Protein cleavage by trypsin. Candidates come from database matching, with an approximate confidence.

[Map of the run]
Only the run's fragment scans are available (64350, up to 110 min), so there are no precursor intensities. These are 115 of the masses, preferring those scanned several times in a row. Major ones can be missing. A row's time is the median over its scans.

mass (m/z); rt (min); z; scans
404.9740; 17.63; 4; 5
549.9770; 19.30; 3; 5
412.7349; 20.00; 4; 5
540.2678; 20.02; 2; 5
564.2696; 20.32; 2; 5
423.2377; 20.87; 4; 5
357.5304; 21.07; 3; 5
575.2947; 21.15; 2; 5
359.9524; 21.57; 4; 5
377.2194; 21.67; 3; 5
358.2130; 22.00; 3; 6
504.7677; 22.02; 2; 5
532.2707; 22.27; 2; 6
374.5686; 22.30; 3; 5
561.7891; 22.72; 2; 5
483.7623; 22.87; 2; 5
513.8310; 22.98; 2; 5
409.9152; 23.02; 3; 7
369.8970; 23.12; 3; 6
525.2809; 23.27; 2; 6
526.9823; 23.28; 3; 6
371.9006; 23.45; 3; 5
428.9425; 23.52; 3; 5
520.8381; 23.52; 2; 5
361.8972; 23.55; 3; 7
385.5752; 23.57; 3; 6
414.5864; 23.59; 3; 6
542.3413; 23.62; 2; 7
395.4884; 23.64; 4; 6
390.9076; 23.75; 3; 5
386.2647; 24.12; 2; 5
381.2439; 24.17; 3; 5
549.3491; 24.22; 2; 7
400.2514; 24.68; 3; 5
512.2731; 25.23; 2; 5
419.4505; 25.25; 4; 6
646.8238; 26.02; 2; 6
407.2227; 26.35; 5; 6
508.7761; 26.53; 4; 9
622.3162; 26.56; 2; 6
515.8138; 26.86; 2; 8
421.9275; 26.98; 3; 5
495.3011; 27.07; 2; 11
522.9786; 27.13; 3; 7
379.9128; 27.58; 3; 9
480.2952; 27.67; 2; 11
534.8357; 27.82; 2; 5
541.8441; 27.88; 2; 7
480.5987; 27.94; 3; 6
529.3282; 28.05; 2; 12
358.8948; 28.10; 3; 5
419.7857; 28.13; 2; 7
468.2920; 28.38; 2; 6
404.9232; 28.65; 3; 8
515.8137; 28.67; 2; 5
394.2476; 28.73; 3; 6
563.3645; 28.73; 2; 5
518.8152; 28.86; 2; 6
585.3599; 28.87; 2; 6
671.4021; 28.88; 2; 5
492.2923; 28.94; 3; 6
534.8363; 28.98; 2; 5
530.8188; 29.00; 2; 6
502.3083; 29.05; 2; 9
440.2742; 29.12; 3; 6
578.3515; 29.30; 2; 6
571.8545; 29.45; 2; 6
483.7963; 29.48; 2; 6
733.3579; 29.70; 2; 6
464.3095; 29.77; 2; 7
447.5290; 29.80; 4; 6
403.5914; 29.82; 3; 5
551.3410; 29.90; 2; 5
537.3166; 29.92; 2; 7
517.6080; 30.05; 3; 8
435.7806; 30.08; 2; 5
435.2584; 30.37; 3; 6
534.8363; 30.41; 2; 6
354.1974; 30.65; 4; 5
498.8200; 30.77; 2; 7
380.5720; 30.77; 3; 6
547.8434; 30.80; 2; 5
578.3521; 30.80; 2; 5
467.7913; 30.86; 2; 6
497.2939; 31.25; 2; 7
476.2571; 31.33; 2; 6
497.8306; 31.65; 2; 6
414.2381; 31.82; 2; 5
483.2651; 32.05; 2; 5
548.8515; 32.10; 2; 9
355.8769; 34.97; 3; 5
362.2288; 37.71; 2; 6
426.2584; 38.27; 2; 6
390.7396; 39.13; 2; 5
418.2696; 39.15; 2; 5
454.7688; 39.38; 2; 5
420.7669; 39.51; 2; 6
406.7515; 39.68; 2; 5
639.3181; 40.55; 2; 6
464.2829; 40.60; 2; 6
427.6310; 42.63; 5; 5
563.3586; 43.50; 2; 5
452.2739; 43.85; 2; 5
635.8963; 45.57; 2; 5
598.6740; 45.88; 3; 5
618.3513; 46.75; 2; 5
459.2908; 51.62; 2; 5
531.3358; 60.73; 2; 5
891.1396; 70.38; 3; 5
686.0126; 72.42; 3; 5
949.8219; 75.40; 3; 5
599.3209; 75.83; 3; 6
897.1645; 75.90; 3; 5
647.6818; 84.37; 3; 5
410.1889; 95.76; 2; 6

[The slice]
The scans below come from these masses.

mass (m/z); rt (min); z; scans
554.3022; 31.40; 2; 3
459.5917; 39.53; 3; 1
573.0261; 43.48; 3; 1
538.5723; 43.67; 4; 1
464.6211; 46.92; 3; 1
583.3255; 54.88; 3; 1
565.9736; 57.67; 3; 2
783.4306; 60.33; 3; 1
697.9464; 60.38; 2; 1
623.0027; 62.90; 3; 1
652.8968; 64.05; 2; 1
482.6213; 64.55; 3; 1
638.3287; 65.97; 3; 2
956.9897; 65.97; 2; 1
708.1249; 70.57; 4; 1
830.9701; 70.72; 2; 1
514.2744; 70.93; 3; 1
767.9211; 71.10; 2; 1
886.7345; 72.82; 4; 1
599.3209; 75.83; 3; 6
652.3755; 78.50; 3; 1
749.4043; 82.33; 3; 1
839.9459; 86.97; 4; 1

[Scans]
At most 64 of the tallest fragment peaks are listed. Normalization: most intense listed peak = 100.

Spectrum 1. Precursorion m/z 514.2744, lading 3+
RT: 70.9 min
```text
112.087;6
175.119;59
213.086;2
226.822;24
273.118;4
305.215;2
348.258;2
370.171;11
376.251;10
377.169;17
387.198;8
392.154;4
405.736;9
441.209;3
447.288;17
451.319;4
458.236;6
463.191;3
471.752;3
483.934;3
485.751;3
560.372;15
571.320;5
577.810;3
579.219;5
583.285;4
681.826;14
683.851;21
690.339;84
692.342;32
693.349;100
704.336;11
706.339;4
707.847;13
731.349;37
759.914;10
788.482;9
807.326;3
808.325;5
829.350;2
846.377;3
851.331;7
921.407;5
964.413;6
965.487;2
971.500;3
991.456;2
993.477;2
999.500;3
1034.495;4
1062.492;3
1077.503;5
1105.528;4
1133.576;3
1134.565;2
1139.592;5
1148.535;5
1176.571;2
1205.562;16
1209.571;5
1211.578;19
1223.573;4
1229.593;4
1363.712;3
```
Rank 1: unidentified

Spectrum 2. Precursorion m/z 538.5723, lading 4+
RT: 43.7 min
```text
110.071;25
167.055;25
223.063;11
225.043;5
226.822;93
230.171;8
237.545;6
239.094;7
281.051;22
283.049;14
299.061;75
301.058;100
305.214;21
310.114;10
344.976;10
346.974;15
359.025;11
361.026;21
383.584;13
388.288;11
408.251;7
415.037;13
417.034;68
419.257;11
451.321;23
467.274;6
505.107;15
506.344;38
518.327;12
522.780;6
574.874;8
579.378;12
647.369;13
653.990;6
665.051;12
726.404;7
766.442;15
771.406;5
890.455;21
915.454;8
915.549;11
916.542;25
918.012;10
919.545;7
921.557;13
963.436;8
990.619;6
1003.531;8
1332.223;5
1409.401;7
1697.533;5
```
Rank 1: (+304.21)-NVEQDIHK(+304.21)QK(+304.21), firm
Assigned peaks:
```text
110.071;25 (Imm-H)
167.055;25 (?)
223.063;11 (?)
225.043;5 (?)
226.822;93 (?)
230.171;8 (?)
237.545;6 (?)
239.094;7 (?)
281.051;22 (?)
283.049;14 (?)
299.061;75 (?)
301.058;100 (?)
305.214;21 (whole tag)
310.114;10 (?)
344.976;10 (?)
346.974;15 (?)
359.025;11 (?)
361.026;21 (?)
383.584;13 (y4+++)
388.288;11 (?)
408.251;7 (?)
415.037;13 (?)
417.034;68 (?)
419.257;11 (b1)
451.321;23 (y1)
467.274;6 (?)
505.107;15 (?)
506.344;38 (y3++)
518.327;12 (b2)
522.780;6 (?)
574.874;8 (y4++)
579.378;12 (y2)
647.369;13 (b3)
653.990;6 (?)
665.051;12 (?)
726.404;7 (?)
766.442;15 (?)
771.406;5 (?)
890.455;21 (b5)
915.454;8 (?)
915.549;11 (?)
916.542;25 (?)
918.012;10 (?)
919.545;7 (?)
921.557;13 (?)
963.436;8 (?)
990.619;6 (?)
1003.531;8 (b6)
1332.223;5 (?)
1409.401;7 (?)
1697.533;5 (?)
```

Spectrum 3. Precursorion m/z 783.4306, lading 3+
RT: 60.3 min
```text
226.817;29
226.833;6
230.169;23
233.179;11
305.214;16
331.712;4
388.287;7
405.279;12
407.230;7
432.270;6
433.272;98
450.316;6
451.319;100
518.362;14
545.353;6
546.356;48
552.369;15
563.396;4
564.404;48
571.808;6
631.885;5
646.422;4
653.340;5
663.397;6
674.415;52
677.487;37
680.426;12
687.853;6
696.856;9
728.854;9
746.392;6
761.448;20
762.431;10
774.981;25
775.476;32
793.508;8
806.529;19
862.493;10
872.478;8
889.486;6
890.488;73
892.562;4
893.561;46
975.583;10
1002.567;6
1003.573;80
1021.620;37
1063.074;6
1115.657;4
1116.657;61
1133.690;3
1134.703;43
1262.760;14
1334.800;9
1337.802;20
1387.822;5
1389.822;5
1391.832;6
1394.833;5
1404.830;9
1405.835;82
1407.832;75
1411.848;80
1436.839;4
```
Rank 1: (+304.21)-RM(+15.99)PGDLSEYSVIQTK(+304.21), good
Assigned peaks:
```text
226.817;29 (?)
226.833;6 (?)
230.169;23 (?)
233.179;11 (?)
305.214;16 (whole tag)
331.712;4 (y3-H2O++)
388.287;7 (?)
405.279;12 (?)
407.230;7 (?)
432.270;6 (?)
433.272;98 (?)
450.316;6 (?)
451.319;100 (y1)
518.362;14 (?)
545.353;6 (?)
546.356;48 (?)
552.369;15 (y2)
563.396;4 (?)
564.404;48 (?)
571.808;6 (?)
631.885;5 (?)
646.422;4 (?)
653.340;5 (?)
663.397;6 (y3-NH3)
674.415;52 (?)
677.487;37 (?)
680.426;12 (y3)
687.853;6 (?)
696.856;9 (?)
728.854;9 (b10++)
746.392;6 (?)
761.448;20 (?)
762.431;10 (b4)
774.981;25 (?)
775.476;32 (?)
793.508;8 (y4)
806.529;19 (?)
862.493;10 (?)
872.478;8 (?)
889.486;6 (?)
890.488;73 (?)
892.562;4 (?)
893.561;46 (?)
975.583;10 (?)
1002.567;6 (?)
1003.573;80 (?)
1021.620;37 (?)
1063.074;6 (?)
1115.657;4 (?)
1116.657;61 (?)
1133.690;3 (?)
1134.703;43 (?)
1262.760;14 (?)
1334.800;9 (?)
1337.802;20 (?)
1387.822;5 (?)
1389.822;5 (?)
1391.832;6 (?)
1394.833;5 (?)
1404.830;9 (?)
1405.835;82 (?)
1407.832;75 (?)
1411.848;80 (?)
1436.839;4 (?)
```
Probable second peptide in the scan: (+304.21)-QIQSEIIK(+304.21) [z=2] - 546.356 is b2; 564.404 is y2; 674.415 is b3; 677.487 is y3; 761.448 is b4; 806.529 is y4; 890.488 is b5; 893.561 is y5; 1003.573 is b6; 1021.620 is y6; 1116.657 is b7; 1134.703 is y7

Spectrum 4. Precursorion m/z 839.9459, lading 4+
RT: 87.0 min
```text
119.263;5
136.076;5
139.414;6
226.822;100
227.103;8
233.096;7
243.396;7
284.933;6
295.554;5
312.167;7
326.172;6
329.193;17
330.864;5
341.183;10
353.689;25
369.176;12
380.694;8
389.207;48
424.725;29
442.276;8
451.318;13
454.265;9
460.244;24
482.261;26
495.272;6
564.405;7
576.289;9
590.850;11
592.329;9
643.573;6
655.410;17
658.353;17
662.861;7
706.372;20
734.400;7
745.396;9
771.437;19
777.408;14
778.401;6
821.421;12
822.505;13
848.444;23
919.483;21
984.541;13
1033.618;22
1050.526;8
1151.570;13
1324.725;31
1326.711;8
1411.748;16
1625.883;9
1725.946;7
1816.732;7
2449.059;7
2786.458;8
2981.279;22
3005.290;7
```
Rank 1: (+304.21)-SAENAAAMTPEVGVVTLSPGSVNVLSELPGR, firm
Assigned peaks:
```text
119.263;5 (?)
136.076;5 (?)
139.414;6 (?)
226.822;100 (?)
227.103;8 (?)
233.096;7 (?)
243.396;7 (?)
284.933;6 (?)
295.554;5 (?)
312.167;7 (y3-NH3)
326.172;6 (internal-PEV)
329.193;17 (y3)
330.864;5 (?)
341.183;10 (internal-PGSV)
353.689;25 (?)
369.176;12 (?)
380.694;8 (?)
389.207;48 (?)
424.725;29 (?)
442.276;8 (y4)
451.318;13 (?)
454.265;9 (?)
460.244;24 (?)
482.261;26 (internal-PEVGV)
495.272;6 (?)
564.405;7 (?)
576.289;9 (?)
590.850;11 (?)
592.329;9 (b3)
643.573;6 (?)
655.410;17 (?)
658.353;17 (y6)
662.861;7 (y13++)
706.372;20 (b4)
734.400;7 (?)
745.396;9 (?)
771.437;19 (y7)
777.408;14 (b5)
778.401;6 (?)
821.421;12 (?)
822.505;13 (?)
848.444;23 (b6)
919.483;21 (b7)
984.541;13 (y9)
1033.618;22 (?)
1050.526;8 (b8)
1151.570;13 (b9)
1324.725;31 (y13)
1326.711;8 (?)
1411.748;16 (y14)
1625.883;9 (y16)
1725.946;7 (?)
1816.732;7 (?)
2449.059;7 (?)
2786.458;8 (b26)
2981.279;22 (?)
3005.290;7 (?)
```

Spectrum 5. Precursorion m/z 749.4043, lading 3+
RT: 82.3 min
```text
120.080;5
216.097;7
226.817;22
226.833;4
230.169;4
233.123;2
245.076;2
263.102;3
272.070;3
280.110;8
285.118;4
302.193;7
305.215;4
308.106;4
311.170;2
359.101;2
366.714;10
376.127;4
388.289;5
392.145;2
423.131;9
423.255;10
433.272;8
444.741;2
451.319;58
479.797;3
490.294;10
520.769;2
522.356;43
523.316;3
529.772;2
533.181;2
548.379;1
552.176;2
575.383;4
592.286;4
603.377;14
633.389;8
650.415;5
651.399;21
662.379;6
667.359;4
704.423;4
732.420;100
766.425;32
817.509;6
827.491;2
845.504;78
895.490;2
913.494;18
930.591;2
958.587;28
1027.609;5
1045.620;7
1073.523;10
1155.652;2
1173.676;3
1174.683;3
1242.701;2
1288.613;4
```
Rank 1: (+304.21)-QGLEIISQC(+57.02)FDEAK(+304.21), firm
Assigned peaks:
```text
120.080;5 (Imm-F)
216.097;7 (internal-SQ)
226.817;22 (?)
226.833;4 (?)
230.169;4 (?)
233.123;2 (?)
245.076;2 (internal-DE)
263.102;3 (internal-FD)
272.070;3 (?)
280.110;8 (internal-C(+57.02)F-CO)
285.118;4 (?)
302.193;7 (?)
305.215;4 (whole tag)
308.106;4 (internal-C(+57.02)F)
311.170;2 (?)
359.101;2 (?)
366.714;10 (?)
376.127;4 (internal-SQC(+57.02))
388.289;5 (?)
392.145;2 (internal-FDE)
423.131;9 (internal-C(+57.02)FD)
423.255;10 (?)
433.272;8 (b1)
444.741;2 (?)
451.319;58 (y1)
479.797;3 (?)
490.294;10 (b2)
520.769;2 (?)
522.356;43 (y2)
523.316;3 (?)
529.772;2 (?)
533.181;2 (?)
548.379;1 (?)
552.176;2 (internal-C(+57.02)FDE)
575.383;4 (a3)
592.286;4 (y7-H2O++)
603.377;14 (b3)
633.389;8 (y3-H2O)
650.415;5 (?)
651.399;21 (y3)
662.379;6 (?)
667.359;4 (?)
704.423;4 (a4)
732.420;100 (b4)
766.425;32 (y4)
817.509;6 (a5)
827.491;2 (b5-H2O)
845.504;78 (b5)
895.490;2 (y5-H2O)
913.494;18 (y5)
930.591;2 (a6)
958.587;28 (b6)
1027.609;5 (b7-H2O)
1045.620;7 (b7)
1073.523;10 (y6)
1155.652;2 (?)
1173.676;3 (b8)
1174.683;3 (b8 isotope)
1242.701;2 (?)
1288.613;4 (y8)
```

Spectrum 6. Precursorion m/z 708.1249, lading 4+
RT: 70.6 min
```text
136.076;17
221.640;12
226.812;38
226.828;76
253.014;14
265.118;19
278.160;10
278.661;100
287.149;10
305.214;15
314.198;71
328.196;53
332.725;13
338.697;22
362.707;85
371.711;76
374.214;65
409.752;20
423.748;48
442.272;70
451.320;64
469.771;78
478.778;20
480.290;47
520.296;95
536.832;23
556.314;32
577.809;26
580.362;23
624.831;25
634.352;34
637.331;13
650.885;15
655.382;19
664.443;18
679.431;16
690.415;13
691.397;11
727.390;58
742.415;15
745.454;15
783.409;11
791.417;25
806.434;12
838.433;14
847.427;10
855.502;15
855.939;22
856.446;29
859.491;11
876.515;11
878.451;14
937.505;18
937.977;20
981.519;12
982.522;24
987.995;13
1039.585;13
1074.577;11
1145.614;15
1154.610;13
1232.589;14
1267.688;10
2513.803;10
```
Rank 1: (+304.21)-HNVSLTYEQWLDYPDGRK(+304.21), firm
Assigned peaks:
```text
136.076;17 (Imm-Y)
221.640;12 (b1++)
226.812;38 (?)
226.828;76 (?)
253.014;14 (?)
265.118;19 (internal-TY)
278.160;10 (?)
278.661;100 (b2++)
287.149;10 (?)
305.214;15 (whole tag)
314.198;71 (?)
328.196;53 (b3++)
332.725;13 (y3++)
338.697;22 (?)
362.707;85 (b4-H2O++)
371.711;76 (b4++)
374.214;65 (?)
409.752;20 (?)
423.748;48 (?)
442.272;70 (b1)
451.320;64 (y1)
469.771;78 (b6-H2O++)
478.778;20 (b6++)
480.290;47 (?)
520.296;95 (y6++)
536.832;23 (?)
556.314;32 (b2)
577.809;26 (y7++)
580.362;23 (?)
624.831;25 (b8++)
634.352;34 (y8++)
637.331;13 (?)
650.885;15 (?)
655.382;19 (b3)
664.443;18 (y3)
679.431;16 (?)
690.415;13 (?)
691.397;11 (?)
727.390;58 (y9++)
742.415;15 (b4)
745.454;15 (?)
783.409;11 (?)
791.417;25 (y10++)
806.434;12 (?)
838.433;14 (b11++)
847.427;10 (y11-NH3++)
855.502;15 (b5)
855.939;22 (y11++)
856.446;29 (y11++ isotope)
859.491;11 (y5-NH3)
876.515;11 (y5)
878.451;14 (?)
937.505;18 (?)
937.977;20 (?)
981.519;12 (?)
982.522;24 (?)
987.995;13 (y13++)
1039.585;13 (y6)
1074.577;11 (?)
1145.614;15 (?)
1154.610;13 (y7)
1232.589;14 (?)
1267.688;10 (y8)
2513.803;10 (?)
```

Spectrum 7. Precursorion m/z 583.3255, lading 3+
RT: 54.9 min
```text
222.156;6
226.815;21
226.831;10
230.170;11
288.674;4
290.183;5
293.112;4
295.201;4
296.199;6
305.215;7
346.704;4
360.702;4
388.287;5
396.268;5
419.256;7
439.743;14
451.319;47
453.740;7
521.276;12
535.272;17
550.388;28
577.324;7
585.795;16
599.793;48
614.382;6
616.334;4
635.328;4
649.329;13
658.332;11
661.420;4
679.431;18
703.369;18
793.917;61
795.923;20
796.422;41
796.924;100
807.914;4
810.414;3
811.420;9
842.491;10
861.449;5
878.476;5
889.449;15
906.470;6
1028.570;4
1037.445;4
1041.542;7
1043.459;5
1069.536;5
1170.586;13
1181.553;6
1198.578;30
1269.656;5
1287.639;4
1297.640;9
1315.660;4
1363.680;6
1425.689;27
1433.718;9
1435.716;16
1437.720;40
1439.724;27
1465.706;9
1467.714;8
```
Rank 1: (+304.21)-RDGSWYEVK(+304.21), firm
Assigned peaks:
```text
222.156;6 (?)
226.815;21 (?)
226.831;10 (?)
230.170;11 (?)
288.674;4 (b2++)
290.183;5 (?)
293.112;4 (?)
295.201;4 (?)
296.199;6 (?)
305.215;7 (whole tag)
346.704;4 (?)
360.702;4 (b4++)
388.287;5 (?)
396.268;5 (?)
419.256;7 (?)
439.743;14 (?)
451.319;47 (y1)
453.740;7 (b5++)
521.276;12 (?)
535.272;17 (b6++)
550.388;28 (y2)
577.324;7 (parent-H2O+++)
585.795;16 (?)
599.793;48 (b7++)
614.382;6 (?)
616.334;4 (b3-NH3)
635.328;4 (y8-H2O++)
649.329;13 (b8++)
658.332;11 (?)
661.420;4 (y3-H2O)
679.431;18 (y3)
703.369;18 (b4-NH3)
793.917;61 (?)
795.923;20 (?)
796.422;41 (?)
796.924;100 (?)
807.914;4 (?)
810.414;3 (?)
811.420;9 (?)
842.491;10 (y4)
861.449;5 (?)
878.476;5 (a5)
889.449;15 (b5-NH3)
906.470;6 (b5)
1028.570;4 (y5)
1037.445;4 (?)
1041.542;7 (a6)
1043.459;5 (?)
1069.536;5 (b6)
1170.586;13 (a7)
1181.553;6 (b7-NH3)
1198.578;30 (b7)
1269.656;5 (a8)
1287.639;4 (y8)
1297.640;9 (b8)
1315.660;4 (?)
1363.680;6 (?)
1425.689;27 (?)
1433.718;9 (?)
1435.716;16 (?)
1437.720;40 (?)
1439.724;27 (?)
1465.706;9 (?)
1467.714;8 (?)
```

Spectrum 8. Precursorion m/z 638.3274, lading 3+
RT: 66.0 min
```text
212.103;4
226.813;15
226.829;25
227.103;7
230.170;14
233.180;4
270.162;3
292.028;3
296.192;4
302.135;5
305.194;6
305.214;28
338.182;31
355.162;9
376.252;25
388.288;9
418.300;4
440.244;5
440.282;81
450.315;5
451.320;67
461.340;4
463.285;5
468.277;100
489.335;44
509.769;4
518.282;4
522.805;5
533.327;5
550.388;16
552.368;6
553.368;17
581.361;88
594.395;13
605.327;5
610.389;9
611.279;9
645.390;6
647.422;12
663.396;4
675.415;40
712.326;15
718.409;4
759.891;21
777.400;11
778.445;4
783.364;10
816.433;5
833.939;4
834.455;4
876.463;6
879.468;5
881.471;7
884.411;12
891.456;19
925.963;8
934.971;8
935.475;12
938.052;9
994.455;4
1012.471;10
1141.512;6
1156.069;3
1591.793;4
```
Rank 1: (+304.21)-ALWPEQTATTGDYR, firm
Assigned peaks:
```text
212.103;4 (?)
226.813;15 (?)
226.829;25 (?)
227.103;7 (?)
230.170;14 (?)
233.180;4 (?)
270.162;3 (?)
292.028;3 (?)
296.192;4 (?)
302.135;5 (?)
305.194;6 (?)
305.214;28 (whole tag)
338.182;31 (y2)
355.162;9 (internal-PEQ)
376.252;25 (b1)
388.288;9 (?)
418.300;4 (?)
440.244;5 (?)
440.282;81 (?)
450.315;5 (?)
451.320;67 (?)
461.340;4 (a2)
463.285;5 (?)
468.277;100 (?)
489.335;44 (b2)
509.769;4 (?)
518.282;4 (?)
522.805;5 (?)
533.327;5 (?)
550.388;16 (?)
552.368;6 (?)
553.368;17 (?)
581.361;88 (?)
594.395;13 (?)
605.327;5 (?)
610.389;9 (?)
611.279;9 (y5)
645.390;6 (?)
647.422;12 (a3)
663.396;4 (?)
675.415;40 (b3)
712.326;15 (y6)
718.409;4 (?)
759.891;21 (?)
777.400;11 (?)
778.445;4 (?)
783.364;10 (y7)
816.433;5 (?)
833.939;4 (?)
834.455;4 (?)
876.463;6 (?)
879.468;5 (?)
881.471;7 (?)
884.411;12 (y8)
891.456;19 (?)
925.963;8 (?)
934.971;8 (?)
935.475;12 (?)
938.052;9 (?)
994.455;4 (y9-H2O)
1012.471;10 (y9)
1141.512;6 (y10)
1156.069;3 (?)
1591.793;4 (?)
```

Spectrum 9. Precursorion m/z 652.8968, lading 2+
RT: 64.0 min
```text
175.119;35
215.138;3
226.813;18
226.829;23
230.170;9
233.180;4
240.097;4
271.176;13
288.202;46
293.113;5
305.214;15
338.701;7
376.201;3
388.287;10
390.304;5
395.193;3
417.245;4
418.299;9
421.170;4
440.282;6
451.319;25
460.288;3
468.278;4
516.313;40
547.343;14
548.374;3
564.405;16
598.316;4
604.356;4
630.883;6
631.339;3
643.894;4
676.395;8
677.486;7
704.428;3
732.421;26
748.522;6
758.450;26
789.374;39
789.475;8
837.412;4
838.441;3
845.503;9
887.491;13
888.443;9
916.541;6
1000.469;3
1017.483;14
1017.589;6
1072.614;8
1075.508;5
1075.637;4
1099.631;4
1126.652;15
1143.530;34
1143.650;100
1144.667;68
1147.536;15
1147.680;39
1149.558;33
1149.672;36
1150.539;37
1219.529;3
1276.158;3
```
Rank 1: (+304.21)-LEGQLATLR, firm
Assigned peaks:
```text
175.119;35 (y1)
215.138;3 (?)
226.813;18 (?)
226.829;23 (?)
230.170;9 (?)
233.180;4 (?)
240.097;4 (?)
271.176;13 (y2-NH3)
288.202;46 (y2)
293.113;5 (?)
305.214;15 (whole tag)
338.701;7 (?)
376.201;3 (?)
388.287;10 (?)
390.304;5 (a1)
395.193;3 (?)
417.245;4 (?)
418.299;9 (b1)
421.170;4 (?)
440.282;6 (?)
451.319;25 (?)
460.288;3 (y4)
468.278;4 (?)
516.313;40 (?)
547.343;14 (b2)
548.374;3 (?)
564.405;16 (?)
598.316;4 (?)
604.356;4 (b3)
630.883;6 (?)
631.339;3 (?)
643.894;4 (parent-H2O++)
676.395;8 (?)
677.486;7 (?)
704.428;3 (a4)
732.421;26 (b4)
748.522;6 (?)
758.450;26 (y7)
789.374;39 (?)
789.475;8 (?)
837.412;4 (?)
838.441;3 (?)
845.503;9 (b5)
887.491;13 (y8)
888.443;9 (?)
916.541;6 (b6)
1000.469;3 (?)
1017.483;14 (?)
1017.589;6 (b7)
1072.614;8 (?)
1075.508;5 (?)
1075.637;4 (?)
1099.631;4 (?)
1126.652;15 (?)
1143.530;34 (?)
1143.650;100 (?)
1144.667;68 (?)
1147.536;15 (?)
1147.680;39 (?)
1149.558;33 (?)
1149.672;36 (?)
1150.539;37 (?)
1219.529;3 (?)
1276.158;3 (?)
```

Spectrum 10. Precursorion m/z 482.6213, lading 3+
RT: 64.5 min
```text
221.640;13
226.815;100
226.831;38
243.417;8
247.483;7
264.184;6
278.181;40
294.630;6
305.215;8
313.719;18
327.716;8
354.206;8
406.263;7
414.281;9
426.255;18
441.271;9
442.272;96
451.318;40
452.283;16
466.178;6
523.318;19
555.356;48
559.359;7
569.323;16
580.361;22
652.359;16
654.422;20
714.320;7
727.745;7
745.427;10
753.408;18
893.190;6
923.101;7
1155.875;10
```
Rank 1: not identified

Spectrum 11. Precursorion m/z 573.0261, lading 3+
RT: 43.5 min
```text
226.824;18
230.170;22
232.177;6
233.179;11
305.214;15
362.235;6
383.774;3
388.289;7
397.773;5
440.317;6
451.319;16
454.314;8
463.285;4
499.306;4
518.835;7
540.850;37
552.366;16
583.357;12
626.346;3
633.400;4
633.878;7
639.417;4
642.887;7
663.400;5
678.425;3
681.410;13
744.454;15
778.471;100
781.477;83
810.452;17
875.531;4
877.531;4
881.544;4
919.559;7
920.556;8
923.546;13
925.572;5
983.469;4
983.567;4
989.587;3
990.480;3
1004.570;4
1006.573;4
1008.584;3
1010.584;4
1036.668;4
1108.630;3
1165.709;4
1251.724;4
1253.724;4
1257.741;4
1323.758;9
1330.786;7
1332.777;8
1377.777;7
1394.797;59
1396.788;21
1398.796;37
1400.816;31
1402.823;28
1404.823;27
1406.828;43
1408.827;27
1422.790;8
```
Rank 1: (+304.21)-GK(+304.21)IEETK(+304.21), firm
Assigned peaks:
```text
226.824;18 (?)
230.170;22 (?)
232.177;6 (?)
233.179;11 (?)
305.214;15 (whole tag)
362.235;6 (b1)
383.774;3 (?)
388.289;7 (?)
397.773;5 (b2++)
440.317;6 (?)
451.319;16 (y1)
454.314;8 (b3++)
463.285;4 (?)
499.306;4 (?)
518.835;7 (b4++)
540.850;37 (?)
552.366;16 (y2)
583.357;12 (b5++)
626.346;3 (?)
633.400;4 (?)
633.878;7 (b6++)
639.417;4 (?)
642.887;7 (?)
663.400;5 (y3-H2O)
678.425;3 (y6++)
681.410;13 (y3)
744.454;15 (?)
778.471;100 (?)
781.477;83 (?)
810.452;17 (y4)
875.531;4 (?)
877.531;4 (?)
881.544;4 (?)
919.559;7 (?)
920.556;8 (?)
923.546;13 (y5)
925.572;5 (?)
983.469;4 (?)
983.567;4 (?)
989.587;3 (?)
990.480;3 (?)
1004.570;4 (?)
1006.573;4 (?)
1008.584;3 (?)
1010.584;4 (?)
1036.668;4 (b4)
1108.630;3 (?)
1165.709;4 (b5)
1251.724;4 (?)
1253.724;4 (?)
1257.741;4 (?)
1323.758;9 (?)
1330.786;7 (?)
1332.777;8 (?)
1377.777;7 (?)
1394.797;59 (?)
1396.788;21 (?)
1398.796;37 (?)
1400.816;31 (?)
1402.823;28 (?)
1404.823;27 (?)
1406.828;43 (?)
1408.827;27 (?)
1422.790;8 (?)
```

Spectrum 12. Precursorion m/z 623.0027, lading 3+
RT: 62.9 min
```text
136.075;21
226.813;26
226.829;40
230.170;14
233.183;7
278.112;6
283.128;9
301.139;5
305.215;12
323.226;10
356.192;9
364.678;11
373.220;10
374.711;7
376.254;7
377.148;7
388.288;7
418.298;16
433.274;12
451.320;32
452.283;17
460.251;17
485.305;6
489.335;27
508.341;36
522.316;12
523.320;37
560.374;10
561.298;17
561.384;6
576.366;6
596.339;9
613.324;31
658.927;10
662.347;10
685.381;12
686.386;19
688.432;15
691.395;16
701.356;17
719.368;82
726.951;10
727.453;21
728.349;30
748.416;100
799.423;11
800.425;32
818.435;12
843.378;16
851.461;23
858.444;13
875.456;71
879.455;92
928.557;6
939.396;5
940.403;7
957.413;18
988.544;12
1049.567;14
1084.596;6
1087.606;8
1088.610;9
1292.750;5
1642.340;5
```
Rank 1: (+304.21)-LASDGMIGVGTTSPTR, firm
Assigned peaks:
```text
136.075;21 (?)
226.813;26 (?)
226.829;40 (?)
230.170;14 (?)
233.183;7 (?)
278.112;6 (?)
283.128;9 (?)
301.139;5 (?)
305.215;12 (whole tag)
323.226;10 (?)
356.192;9 (y3-NH3)
364.678;11 (?)
373.220;10 (y3)
374.711;7 (?)
376.254;7 (?)
377.148;7 (?)
388.288;7 (?)
418.298;16 (b1)
433.274;12 (?)
451.320;32 (?)
452.283;17 (?)
460.251;17 (y4)
485.305;6 (?)
489.335;27 (b2)
508.341;36 (?)
522.316;12 (?)
523.320;37 (?)
560.374;10 (?)
561.298;17 (y5)
561.384;6 (?)
576.366;6 (b3)
596.339;9 (?)
613.324;31 (?)
658.927;10 (?)
662.347;10 (y6)
685.381;12 (?)
686.386;19 (?)
688.432;15 (?)
691.395;16 (b4)
701.356;17 (y7-H2O)
719.368;82 (y7)
726.951;10 (?)
727.453;21 (?)
728.349;30 (?)
748.416;100 (b5)
799.423;11 (?)
800.425;32 (y8-H2O)
818.435;12 (y8)
843.378;16 (?)
851.461;23 (a6)
858.444;13 (?)
875.456;71 (y9)
879.455;92 (b6)
928.557;6 (?)
939.396;5 (?)
940.403;7 (?)
957.413;18 (?)
988.544;12 (y10)
1049.567;14 (b8)
1084.596;6 (?)
1087.606;8 (?)
1088.610;9 (?)
1292.750;5 (?)
1642.340;5 (?)
```

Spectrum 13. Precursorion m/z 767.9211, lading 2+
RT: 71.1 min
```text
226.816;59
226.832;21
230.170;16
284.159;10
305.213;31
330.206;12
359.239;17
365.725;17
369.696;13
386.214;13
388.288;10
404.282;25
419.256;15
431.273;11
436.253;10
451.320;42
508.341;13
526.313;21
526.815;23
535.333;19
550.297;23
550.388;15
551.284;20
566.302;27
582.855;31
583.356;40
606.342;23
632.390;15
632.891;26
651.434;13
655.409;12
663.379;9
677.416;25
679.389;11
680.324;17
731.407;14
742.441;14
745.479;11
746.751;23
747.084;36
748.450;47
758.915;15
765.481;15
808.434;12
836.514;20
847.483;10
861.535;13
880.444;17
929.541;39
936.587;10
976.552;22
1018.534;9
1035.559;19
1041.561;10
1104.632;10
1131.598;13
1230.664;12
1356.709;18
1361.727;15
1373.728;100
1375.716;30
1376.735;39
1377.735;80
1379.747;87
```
Rank 1: (+304.21)-MDELSFGK(+304.21), good
Assigned peaks:
```text
226.816;59 (?)
226.832;21 (?)
230.170;16 (?)
284.159;10 (?)
305.213;31 (whole tag)
330.206;12 (?)
359.239;17 (?)
365.725;17 (?)
369.696;13 (?)
386.214;13 (?)
388.288;10 (?)
404.282;25 (?)
419.256;15 (y5-H2O++)
431.273;11 (?)
436.253;10 (b1)
451.320;42 (y1)
508.341;13 (y2)
526.313;21 (?)
526.815;23 (?)
535.333;19 (?)
550.297;23 (y7++)
550.388;15 (?)
551.284;20 (b2)
566.302;27 (?)
582.855;31 (?)
583.356;40 (?)
606.342;23 (?)
632.390;15 (?)
632.891;26 (?)
651.434;13 (?)
655.409;12 (y3)
663.379;9 (?)
677.416;25 (?)
679.389;11 (?)
680.324;17 (b3)
731.407;14 (?)
742.441;14 (y4)
745.479;11 (?)
746.751;23 (?)
747.084;36 (?)
748.450;47 (?)
758.915;15 (parent-H2O++)
765.481;15 (?)
808.434;12 (?)
836.514;20 (?)
847.483;10 (?)
861.535;13 (?)
880.444;17 (b5)
929.541;39 (?)
936.587;10 (?)
976.552;22 (?)
1018.534;9 (?)
1035.559;19 (?)
1041.561;10 (?)
1104.632;10 (?)
1131.598;13 (?)
1230.664;12 (?)
1356.709;18 (?)
1361.727;15 (?)
1373.728;100 (?)
1375.716;30 (?)
1376.735;39 (?)
1377.735;80 (?)
1379.747;87 (?)
```
Probable second peptide in the scan: (+304.21)-VSDLQETLIGR [z=2] - 606.342 is b3; 847.483 is b5; 929.541 is y8; 1131.598 is y10

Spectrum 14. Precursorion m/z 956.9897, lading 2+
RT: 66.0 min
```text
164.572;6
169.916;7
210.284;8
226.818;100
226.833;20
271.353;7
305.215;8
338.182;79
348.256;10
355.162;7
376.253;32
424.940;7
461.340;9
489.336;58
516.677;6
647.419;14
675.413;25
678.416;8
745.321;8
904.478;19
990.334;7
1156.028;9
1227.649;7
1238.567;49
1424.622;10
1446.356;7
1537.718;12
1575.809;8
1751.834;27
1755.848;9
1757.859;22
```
The same neutral mass as scan 8, at another charge and at about the same time. The peaks in common include scan 8's b1, b2, b3 and y2.
Rank 1: (+304.21)-ALWPEQTATTGDYR, good
Assigned peaks:
```text
164.572;6 (?)
169.916;7 (?)
210.284;8 (?)
226.818;100 (?)
226.833;20 (?)
271.353;7 (?)
305.215;8 (whole tag)
338.182;79 (y2)
348.256;10 (a1)
355.162;7 (internal-PEQ)
376.253;32 (b1)
424.940;7 (?)
461.340;9 (a2)
489.336;58 (b2)
516.677;6 (?)
647.419;14 (a3)
675.413;25 (b3)
678.416;8 (?)
745.321;8 (?)
904.478;19 (?)
990.334;7 (?)
1156.028;9 (?)
1227.649;7 (?)
1238.567;49 (y11)
1424.622;10 (y12)
1446.356;7 (?)
1537.718;12 (y13)
1575.809;8 (b12)
1751.834;27 (?)
1755.848;9 (?)
1757.859;22 (?)
```

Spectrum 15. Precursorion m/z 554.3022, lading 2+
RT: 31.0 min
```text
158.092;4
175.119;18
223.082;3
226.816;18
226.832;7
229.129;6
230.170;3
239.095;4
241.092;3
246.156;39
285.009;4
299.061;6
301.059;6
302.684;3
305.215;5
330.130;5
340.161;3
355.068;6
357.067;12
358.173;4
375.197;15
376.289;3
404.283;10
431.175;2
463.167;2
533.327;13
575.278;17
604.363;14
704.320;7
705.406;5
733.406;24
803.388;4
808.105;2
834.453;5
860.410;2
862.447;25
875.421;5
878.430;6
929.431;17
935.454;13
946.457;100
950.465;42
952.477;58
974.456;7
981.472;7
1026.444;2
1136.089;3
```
Rank 1: (+304.21)-VEAEEAR, firm
Assigned peaks:
```text
158.092;4 (y1-NH3)
175.119;18 (y1)
223.082;3 (?)
226.816;18 (?)
226.832;7 (?)
229.129;6 (y2-NH3)
230.170;3 (?)
239.095;4 (?)
241.092;3 (?)
246.156;39 (y2)
285.009;4 (?)
299.061;6 (?)
301.059;6 (?)
302.684;3 (?)
305.215;5 (whole tag)
330.130;5 (internal-EAE)
340.161;3 (?)
355.068;6 (?)
357.067;12 (?)
358.173;4 (y3-NH3)
375.197;15 (y3)
376.289;3 (a1)
404.283;10 (b1)
431.175;2 (?)
463.167;2 (?)
533.327;13 (b2)
575.278;17 (y5)
604.363;14 (b3)
704.320;7 (y6)
705.406;5 (a4)
733.406;24 (b4)
803.388;4 (?)
808.105;2 (?)
834.453;5 (a5)
860.410;2 (?)
862.447;25 (b5)
875.421;5 (?)
878.430;6 (?)
929.431;17 (?)
935.454;13 (?)
946.457;100 (?)
950.465;42 (?)
952.477;58 (?)
974.456;7 (?)
981.472;7 (?)
1026.444;2 (?)
1136.089;3 (?)
```

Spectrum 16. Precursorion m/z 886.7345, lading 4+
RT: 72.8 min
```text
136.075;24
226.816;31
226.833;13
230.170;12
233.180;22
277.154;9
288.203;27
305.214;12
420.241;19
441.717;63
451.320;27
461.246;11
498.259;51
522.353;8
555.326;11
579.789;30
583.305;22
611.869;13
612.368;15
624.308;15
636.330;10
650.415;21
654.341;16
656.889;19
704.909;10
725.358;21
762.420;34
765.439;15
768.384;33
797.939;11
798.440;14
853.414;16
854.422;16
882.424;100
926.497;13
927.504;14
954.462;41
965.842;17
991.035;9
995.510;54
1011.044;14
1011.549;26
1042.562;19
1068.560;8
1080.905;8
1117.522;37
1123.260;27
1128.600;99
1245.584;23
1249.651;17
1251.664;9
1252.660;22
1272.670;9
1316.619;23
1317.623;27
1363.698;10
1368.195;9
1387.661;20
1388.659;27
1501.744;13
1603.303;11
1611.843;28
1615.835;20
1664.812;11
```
Rank 1: (+304.21)-DAGEK(+304.21)LWDAVTGQHDK(+304.21)DDQAK(+304.21), firm
Assigned peaks:
```text
136.075;24 (?)
226.816;31 (?)
226.833;13 (?)
230.170;12 (?)
233.180;22 (?)
277.154;9 (?)
288.203;27 (?)
305.214;12 (whole tag)
420.241;19 (b1)
441.717;63 (?)
451.320;27 (y1)
461.246;11 (?)
498.259;51 (?)
522.353;8 (y2)
555.326;11 (b5++)
579.789;30 (?)
583.305;22 (?)
611.869;13 (b6++)
612.368;15 (b6++ isotope)
624.308;15 (?)
636.330;10 (?)
650.415;21 (y3)
654.341;16 (?)
656.889;19 (y6++)
704.909;10 (b7++)
725.358;21 (?)
762.420;34 (b8++)
765.439;15 (y4)
768.384;33 (?)
797.939;11 (b9++)
798.440;14 (b9++ isotope)
853.414;16 (?)
854.422;16 (?)
882.424;100 (?)
926.497;13 (b12++)
927.504;14 (?)
954.462;41 (?)
965.842;17 (?)
991.035;9 (?)
995.510;54 (?)
1011.044;14 (y13++)
1011.549;26 (y13++ isotope)
1042.562;19 (?)
1068.560;8 (y14++)
1080.905;8 (?)
1117.522;37 (?)
1123.260;27 (?)
1128.600;99 (?)
1245.584;23 (?)
1249.651;17 (?)
1251.664;9 (?)
1252.660;22 (?)
1272.670;9 (?)
1316.619;23 (?)
1317.623;27 (?)
1363.698;10 (?)
1368.195;9 (?)
1387.661;20 (?)
1388.659;27 (?)
1501.744;13 (?)
1603.303;11 (?)
1611.843;28 (?)
1615.835;20 (?)
1664.812;11 (?)
```
Probable second peptide in the scan: (+304.21)-YDANNIYLAAQYTQTYNATR [z=3] - 461.246 is y4; 583.305 is b2; 624.308 is y5; 654.341 is b3; 725.358 is y6; 768.384 is b4; 853.414 is y7; 882.424 is b5; 954.462 is y8; 995.510 is b6; 1117.522 is y9; 1245.584 is y10; 1316.619 is y11; 1387.661 is y12

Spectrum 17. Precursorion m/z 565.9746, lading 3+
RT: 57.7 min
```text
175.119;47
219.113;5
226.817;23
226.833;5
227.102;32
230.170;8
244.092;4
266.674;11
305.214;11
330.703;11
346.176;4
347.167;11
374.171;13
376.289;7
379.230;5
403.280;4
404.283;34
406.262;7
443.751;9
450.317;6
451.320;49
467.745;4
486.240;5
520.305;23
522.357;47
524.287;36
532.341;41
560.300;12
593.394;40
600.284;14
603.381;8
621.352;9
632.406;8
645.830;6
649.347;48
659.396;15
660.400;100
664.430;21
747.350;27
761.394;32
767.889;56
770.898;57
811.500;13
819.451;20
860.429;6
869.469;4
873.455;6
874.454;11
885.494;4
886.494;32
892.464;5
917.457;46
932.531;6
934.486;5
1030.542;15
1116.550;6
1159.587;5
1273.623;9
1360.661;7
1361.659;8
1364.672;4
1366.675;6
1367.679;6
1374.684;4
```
Rank 1: (+304.21)-TNELGLFNRGDR, fair; else (+304.21)-TNELGIFNRGDR, speculative
The I/L forms fit the peaks equally well.
Assigned peaks for the first candidate:
```text
175.119;47 (y1)
219.113;5 (?)
226.817;23 (?)
226.833;5 (?)
227.102;32 (?)
230.170;8 (?)
244.092;4 (?)
266.674;11 (?)
305.214;11 (whole tag)
330.703;11 (?)
346.176;4 (?)
347.167;11 (y3)
374.171;13 (?)
376.289;7 (?)
379.230;5 (?)
403.280;4 (?)
404.283;34 (?)
406.262;7 (b1)
443.751;9 (?)
450.317;6 (?)
451.320;49 (?)
467.745;4 (y8++)
486.240;5 (y4-NH3)
520.305;23 (b2)
522.357;47 (?)
524.287;36 (y9++)
532.341;41 (?)
560.300;12 (parent-NH3+++)
593.394;40 (?)
600.284;14 (y5-NH3)
603.381;8 (?)
621.352;9 (a3)
632.406;8 (?)
645.830;6 (y11++)
649.347;48 (b3)
659.396;15 (?)
660.400;100 (?)
664.430;21 (?)
747.350;27 (y6-NH3)
761.394;32 (b11++)
767.889;56 (?)
770.898;57 (?)
811.500;13 (?)
819.451;20 (b5)
860.429;6 (y7-NH3)
869.469;4 (?)
873.455;6 (?)
874.454;11 (?)
885.494;4 (?)
886.494;32 (?)
892.464;5 (?)
917.457;46 (y8-NH3)
932.531;6 (b6)
934.486;5 (y8)
1030.542;15 (y9-NH3)
1116.550;6 (?)
1159.587;5 (y10-NH3)
1273.623;9 (y11-NH3)
1360.661;7 (?)
1361.659;8 (?)
1364.672;4 (?)
1366.675;6 (?)
1367.679;6 (?)
1374.684;4 (?)
```
Probable second peptide in the scan: (+304.21)-VQQPEFAAAK(+304.21) [z=3] - 451.320 is y1; 522.357 is y2; 532.341 is b2; 593.394 is y3; 660.400 is b3; 664.430 is y4; 811.500 is y5; 886.494 is b5

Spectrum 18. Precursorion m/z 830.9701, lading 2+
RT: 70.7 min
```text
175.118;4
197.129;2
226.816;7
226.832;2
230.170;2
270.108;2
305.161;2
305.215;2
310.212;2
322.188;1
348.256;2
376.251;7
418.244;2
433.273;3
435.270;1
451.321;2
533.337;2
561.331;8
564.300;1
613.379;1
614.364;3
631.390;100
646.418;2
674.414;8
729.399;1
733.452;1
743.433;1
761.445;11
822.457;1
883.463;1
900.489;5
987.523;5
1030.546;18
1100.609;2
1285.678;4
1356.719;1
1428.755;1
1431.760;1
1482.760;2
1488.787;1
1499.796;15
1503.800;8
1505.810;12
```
Rank 1: (+304.21)-AGQLSPGDPVLFR, firm
Assigned peaks:
```text
175.118;4 (y1)
197.129;2 (internal-PV)
226.816;7 (?)
226.832;2 (?)
230.170;2 (?)
270.108;2 (internal-PGD)
305.161;2 (y2-NH3)
305.215;2 (whole tag)
310.212;2 (internal-PVL)
322.188;1 (y2)
348.256;2 (a1)
376.251;7 (b1)
418.244;2 (y3-NH3)
433.273;3 (b2)
435.270;1 (y3)
451.321;2 (?)
533.337;2 (a3)
561.331;8 (b3)
564.300;1 (?)
613.379;1 (?)
614.364;3 (y5-NH3)
631.390;100 (y5)
646.418;2 (a4)
674.414;8 (b4)
729.399;1 (?)
733.452;1 (a5)
743.433;1 (b5-H2O)
761.445;11 (b5)
822.457;1 (parent-NH3++)
883.463;1 (y8-NH3)
900.489;5 (y8)
987.523;5 (y9)
1030.546;18 (b8)
1100.609;2 (y10)
1285.678;4 (y12)
1356.719;1 (?)
1428.755;1 (?)
1431.760;1 (?)
1482.760;2 (?)
1488.787;1 (?)
1499.796;15 (?)
1503.800;8 (?)
1505.810;12 (?)
```

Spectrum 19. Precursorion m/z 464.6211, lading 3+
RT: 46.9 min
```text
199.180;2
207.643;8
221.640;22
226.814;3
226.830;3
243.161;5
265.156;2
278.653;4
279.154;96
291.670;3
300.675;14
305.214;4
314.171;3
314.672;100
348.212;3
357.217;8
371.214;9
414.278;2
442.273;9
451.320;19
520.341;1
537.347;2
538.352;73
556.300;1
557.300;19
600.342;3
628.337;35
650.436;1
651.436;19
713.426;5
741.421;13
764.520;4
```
Rank 1: (+304.21)-HDALISK(+304.21), firm
Assigned peaks:
```text
199.180;2 (?)
207.643;8 (?)
221.640;22 (b1++)
226.814;3 (?)
226.830;3 (?)
243.161;5 (?)
265.156;2 (?)
278.653;4 (?)
279.154;96 (b2++)
291.670;3 (?)
300.675;14 (?)
305.214;4 (whole tag)
314.171;3 (?)
314.672;100 (b3++)
348.212;3 (?)
357.217;8 (?)
371.214;9 (b4++)
414.278;2 (a1)
442.273;9 (b1)
451.320;19 (y1)
520.341;1 (y2-H2O)
537.347;2 (?)
538.352;73 (y2)
556.300;1 (?)
557.300;19 (b2)
600.342;3 (a3)
628.337;35 (b3)
650.436;1 (?)
651.436;19 (y3)
713.426;5 (a4)
741.421;13 (b4)
764.520;4 (y4)
```

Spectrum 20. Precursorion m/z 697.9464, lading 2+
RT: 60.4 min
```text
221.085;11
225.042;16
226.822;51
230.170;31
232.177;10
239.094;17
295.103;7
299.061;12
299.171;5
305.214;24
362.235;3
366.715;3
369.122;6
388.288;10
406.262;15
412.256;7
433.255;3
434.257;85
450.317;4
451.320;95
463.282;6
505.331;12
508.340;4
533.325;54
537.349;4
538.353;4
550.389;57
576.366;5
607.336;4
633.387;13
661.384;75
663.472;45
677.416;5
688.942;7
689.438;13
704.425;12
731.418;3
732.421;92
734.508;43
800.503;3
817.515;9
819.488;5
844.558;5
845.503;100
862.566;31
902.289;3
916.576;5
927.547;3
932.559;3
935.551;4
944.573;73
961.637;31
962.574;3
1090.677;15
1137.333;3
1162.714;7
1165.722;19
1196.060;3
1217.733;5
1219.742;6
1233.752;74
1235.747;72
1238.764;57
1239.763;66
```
Rank 1: (+304.21)-EVQALVK(+304.21), good; else (+304.21)-EVQAIVK(+304.21), speculative
The I/L forms fit the peaks equally well.
Assigned peaks for the first candidate:
```text
221.085;11 (?)
225.042;16 (?)
226.822;51 (?)
230.170;31 (?)
232.177;10 (?)
239.094;17 (?)
295.103;7 (?)
299.061;12 (?)
299.171;5 (internal-VQA)
305.214;24 (whole tag)
362.235;3 (?)
366.715;3 (?)
369.122;6 (?)
388.288;10 (?)
406.262;15 (a1)
412.256;7 (internal-VQAL)
433.255;3 (?)
434.257;85 (b1)
450.317;4 (?)
451.320;95 (y1)
463.282;6 (?)
505.331;12 (a2)
508.340;4 (?)
533.325;54 (b2)
537.349;4 (?)
538.353;4 (?)
550.389;57 (y2)
576.366;5 (?)
607.336;4 (?)
633.387;13 (a3)
661.384;75 (b3)
663.472;45 (y3)
677.416;5 (?)
688.942;7 (parent-H2O++)
689.438;13 (parent-NH3++)
704.425;12 (a4)
731.418;3 (?)
732.421;92 (b4)
734.508;43 (y4)
800.503;3 (?)
817.515;9 (a5)
819.488;5 (?)
844.558;5 (?)
845.503;100 (b5)
862.566;31 (y5)
902.289;3 (?)
916.576;5 (a6)
927.547;3 (b6-NH3)
932.559;3 (?)
935.551;4 (?)
944.573;73 (b6)
961.637;31 (y6)
962.574;3 (?)
1090.677;15 (?)
1137.333;3 (?)
1162.714;7 (?)
1165.722;19 (?)
1196.060;3 (?)
1217.733;5 (?)
1219.742;6 (?)
1233.752;74 (?)
1235.747;72 (?)
1238.764;57 (?)
1239.763;66 (?)
```

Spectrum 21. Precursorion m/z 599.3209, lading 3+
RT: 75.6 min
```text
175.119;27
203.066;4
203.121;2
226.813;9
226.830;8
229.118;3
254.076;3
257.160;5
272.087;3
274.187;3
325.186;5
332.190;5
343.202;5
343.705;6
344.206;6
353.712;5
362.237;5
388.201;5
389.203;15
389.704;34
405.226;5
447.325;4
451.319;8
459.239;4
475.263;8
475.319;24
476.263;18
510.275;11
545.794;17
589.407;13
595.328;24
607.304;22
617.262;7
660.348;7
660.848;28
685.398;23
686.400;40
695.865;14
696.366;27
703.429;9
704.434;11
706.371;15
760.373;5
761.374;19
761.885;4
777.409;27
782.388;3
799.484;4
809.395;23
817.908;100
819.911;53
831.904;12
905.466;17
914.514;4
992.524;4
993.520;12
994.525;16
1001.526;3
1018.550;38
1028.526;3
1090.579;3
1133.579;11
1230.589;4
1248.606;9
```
Rank 1: (+304.21)-SRDDLQAVMAMVR, firm
Assigned peaks:
```text
175.119;27 (y1)
203.066;4 (?)
203.121;2 (?)
226.813;9 (?)
226.830;8 (?)
229.118;3 (internal-DL)
254.076;3 (?)
257.160;5 (y2-NH3)
272.087;3 (?)
274.187;3 (y2)
325.186;5 (?)
332.190;5 (b3++)
343.202;5 (?)
343.705;6 (?)
344.206;6 (?)
353.712;5 (?)
362.237;5 (?)
388.201;5 (y3-NH3)
389.203;15 (?)
389.704;34 (b4++)
405.226;5 (y3)
447.325;4 (?)
451.319;8 (?)
459.239;4 (y4-NH3)
475.263;8 (?)
475.319;24 (?)
476.263;18 (y4)
510.275;11 (b6++)
545.794;17 (b7++)
589.407;13 (?)
595.328;24 (b8++)
607.304;22 (y5)
617.262;7 (?)
660.348;7 (?)
660.848;28 (b9++)
685.398;23 (?)
686.400;40 (?)
695.865;14 (?)
696.366;27 (b10++)
703.429;9 (?)
704.434;11 (?)
706.371;15 (y6)
760.373;5 (?)
761.374;19 (b4-NH3)
761.885;4 (b11++)
777.409;27 (y7)
782.388;3 (?)
799.484;4 (?)
809.395;23 (?)
817.908;100 (?)
819.911;53 (?)
831.904;12 (?)
905.466;17 (y8)
914.514;4 (?)
992.524;4 (?)
993.520;12 (?)
994.525;16 (?)
1001.526;3 (b6-H2O)
1018.550;38 (y9)
1028.526;3 (?)
1090.579;3 (b7)
1133.579;11 (y10)
1230.589;4 (y11-H2O)
1248.606;9 (y11)
```

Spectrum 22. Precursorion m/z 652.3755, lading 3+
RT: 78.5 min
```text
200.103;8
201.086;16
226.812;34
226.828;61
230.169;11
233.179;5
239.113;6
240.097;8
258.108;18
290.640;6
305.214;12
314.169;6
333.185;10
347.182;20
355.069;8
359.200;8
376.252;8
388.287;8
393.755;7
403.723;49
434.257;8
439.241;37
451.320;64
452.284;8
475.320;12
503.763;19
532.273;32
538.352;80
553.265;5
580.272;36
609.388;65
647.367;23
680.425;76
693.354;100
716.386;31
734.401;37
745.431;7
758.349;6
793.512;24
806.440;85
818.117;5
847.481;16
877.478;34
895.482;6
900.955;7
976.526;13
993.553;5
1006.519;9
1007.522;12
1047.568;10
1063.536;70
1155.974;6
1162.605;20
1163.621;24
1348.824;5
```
Rank 1: (+304.21)-C(+57.02)DIIAEGVIAASK(+304.21), firm
Assigned peaks:
```text
200.103;8 (?)
201.086;16 (internal-AE)
226.812;34 (?)
226.828;61 (?)
230.169;11 (?)
233.179;5 (?)
239.113;6 (?)
240.097;8 (internal-AEG-H2O)
258.108;18 (internal-AEG)
290.640;6 (?)
305.214;12 (whole tag)
314.169;6 (internal-IAE)
333.185;10 (?)
347.182;20 (?)
355.069;8 (?)
359.200;8 (?)
376.252;8 (?)
388.287;8 (?)
393.755;7 (?)
403.723;49 (?)
434.257;8 (?)
439.241;37 (?)
451.320;64 (y1)
452.284;8 (?)
475.320;12 (?)
503.763;19 (?)
532.273;32 (?)
538.352;80 (y2)
553.265;5 (?)
580.272;36 (b2)
609.388;65 (y3)
647.367;23 (?)
680.425;76 (y4)
693.354;100 (b3)
716.386;31 (?)
734.401;37 (?)
745.431;7 (?)
758.349;6 (?)
793.512;24 (y5)
806.440;85 (b4)
818.117;5 (?)
847.481;16 (?)
877.478;34 (b5)
895.482;6 (?)
900.955;7 (?)
976.526;13 (?)
993.553;5 (?)
1006.519;9 (b6)
1007.522;12 (b6 isotope)
1047.568;10 (?)
1063.536;70 (b7)
1155.974;6 (?)
1162.605;20 (b8)
1163.621;24 (?)
1348.824;5 (?)
```

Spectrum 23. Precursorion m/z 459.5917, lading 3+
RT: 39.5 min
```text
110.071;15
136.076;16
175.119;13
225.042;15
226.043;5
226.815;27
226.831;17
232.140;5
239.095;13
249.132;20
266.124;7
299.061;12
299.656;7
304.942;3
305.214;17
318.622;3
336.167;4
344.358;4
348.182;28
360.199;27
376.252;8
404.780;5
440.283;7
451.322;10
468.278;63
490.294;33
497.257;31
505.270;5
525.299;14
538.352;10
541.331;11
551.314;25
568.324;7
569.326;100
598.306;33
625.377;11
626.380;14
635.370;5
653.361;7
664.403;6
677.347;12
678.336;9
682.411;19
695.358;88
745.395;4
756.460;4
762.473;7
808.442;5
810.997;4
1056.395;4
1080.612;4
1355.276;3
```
Rank 1: (+304.21)-YTIPTHQGR, firm
Assigned peaks:
```text
110.071;15 (Imm-H)
136.076;16 (Imm-Y)
175.119;13 (y1)
225.042;15 (?)
226.043;5 (?)
226.815;27 (?)
226.831;17 (?)
232.140;5 (y2)
239.095;13 (?)
249.132;20 (y4++)
266.124;7 (internal-HQ)
299.061;12 (?)
299.656;7 (y5++)
304.942;3 (?)
305.214;17 (whole tag)
318.622;3 (?)
336.167;4 (internal-PTH)
344.358;4 (?)
348.182;28 (y6++)
360.199;27 (y3)
376.252;8 (?)
404.780;5 (?)
440.283;7 (a1)
451.322;10 (?)
468.278;63 (b1)
490.294;33 (?)
497.257;31 (y4)
505.270;5 (?)
525.299;14 (?)
538.352;10 (?)
541.331;11 (a2)
551.314;25 (b2-H2O)
568.324;7 (?)
569.326;100 (b2)
598.306;33 (y5)
625.377;11 (?)
626.380;14 (?)
635.370;5 (?)
653.361;7 (?)
664.403;6 (b3-H2O)
677.347;12 (y6-H2O)
678.336;9 (y6-NH3)
682.411;19 (b3)
695.358;88 (y6)
745.395;4 (?)
756.460;4 (?)
762.473;7 (?)
808.442;5 (y7)
810.997;4 (?)
1056.395;4 (?)
1080.612;4 (?)
1355.276;3 (?)
```

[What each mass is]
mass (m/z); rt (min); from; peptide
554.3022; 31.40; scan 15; (+304.21)-VEAEEAR
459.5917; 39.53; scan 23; (+304.21)-YTIPTHQGR
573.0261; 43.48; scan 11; (+304.21)-GK(+304.21)IEETK(+304.21)
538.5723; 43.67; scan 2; (+304.21)-NVEQDIHK(+304.21)QK(+304.21)
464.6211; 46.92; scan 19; (+304.21)-HDALISK(+304.21)
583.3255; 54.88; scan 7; (+304.21)-RDGSWYEVK(+304.21)
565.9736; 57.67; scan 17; (+304.21)-TNELGLFNRGDR (I or L uncertain)
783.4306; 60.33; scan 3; (+304.21)-RM(+15.99)PGDLSEYSVIQTK(+304.21)
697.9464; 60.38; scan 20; (+304.21)-EVQALVK(+304.21)
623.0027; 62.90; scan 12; (+304.21)-LASDGMIGVGTTSPTR
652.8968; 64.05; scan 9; (+304.21)-LEGQLATLR
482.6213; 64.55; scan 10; not assigned
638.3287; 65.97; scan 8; (+304.21)-ALWPEQTATTGDYR
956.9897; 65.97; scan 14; (+304.21)-ALWPEQTATTGDYR
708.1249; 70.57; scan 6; (+304.21)-HNVSLTYEQWLDYPDGRK(+304.21)
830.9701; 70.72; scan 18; (+304.21)-AGQLSPGDPVLFR
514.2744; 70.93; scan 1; not assigned
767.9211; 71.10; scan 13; (+304.21)-MDELSFGK(+304.21)
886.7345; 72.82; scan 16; (+304.21)-DAGEK(+304.21)LWDAVTGQHDK(+304.21)DDQAK(+304.21)
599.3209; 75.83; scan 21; (+304.21)-SRDDLQAVMAMVR
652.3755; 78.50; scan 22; (+304.21)-C(+57.02)DIIAEGVIAASK(+304.21)
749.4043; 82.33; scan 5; (+304.21)-QGLEIISQC(+57.02)FDEAK(+304.21)
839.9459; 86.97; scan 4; (+304.21)-SAENAAAMTPEVGVVTLSPGSVNVLSELPGR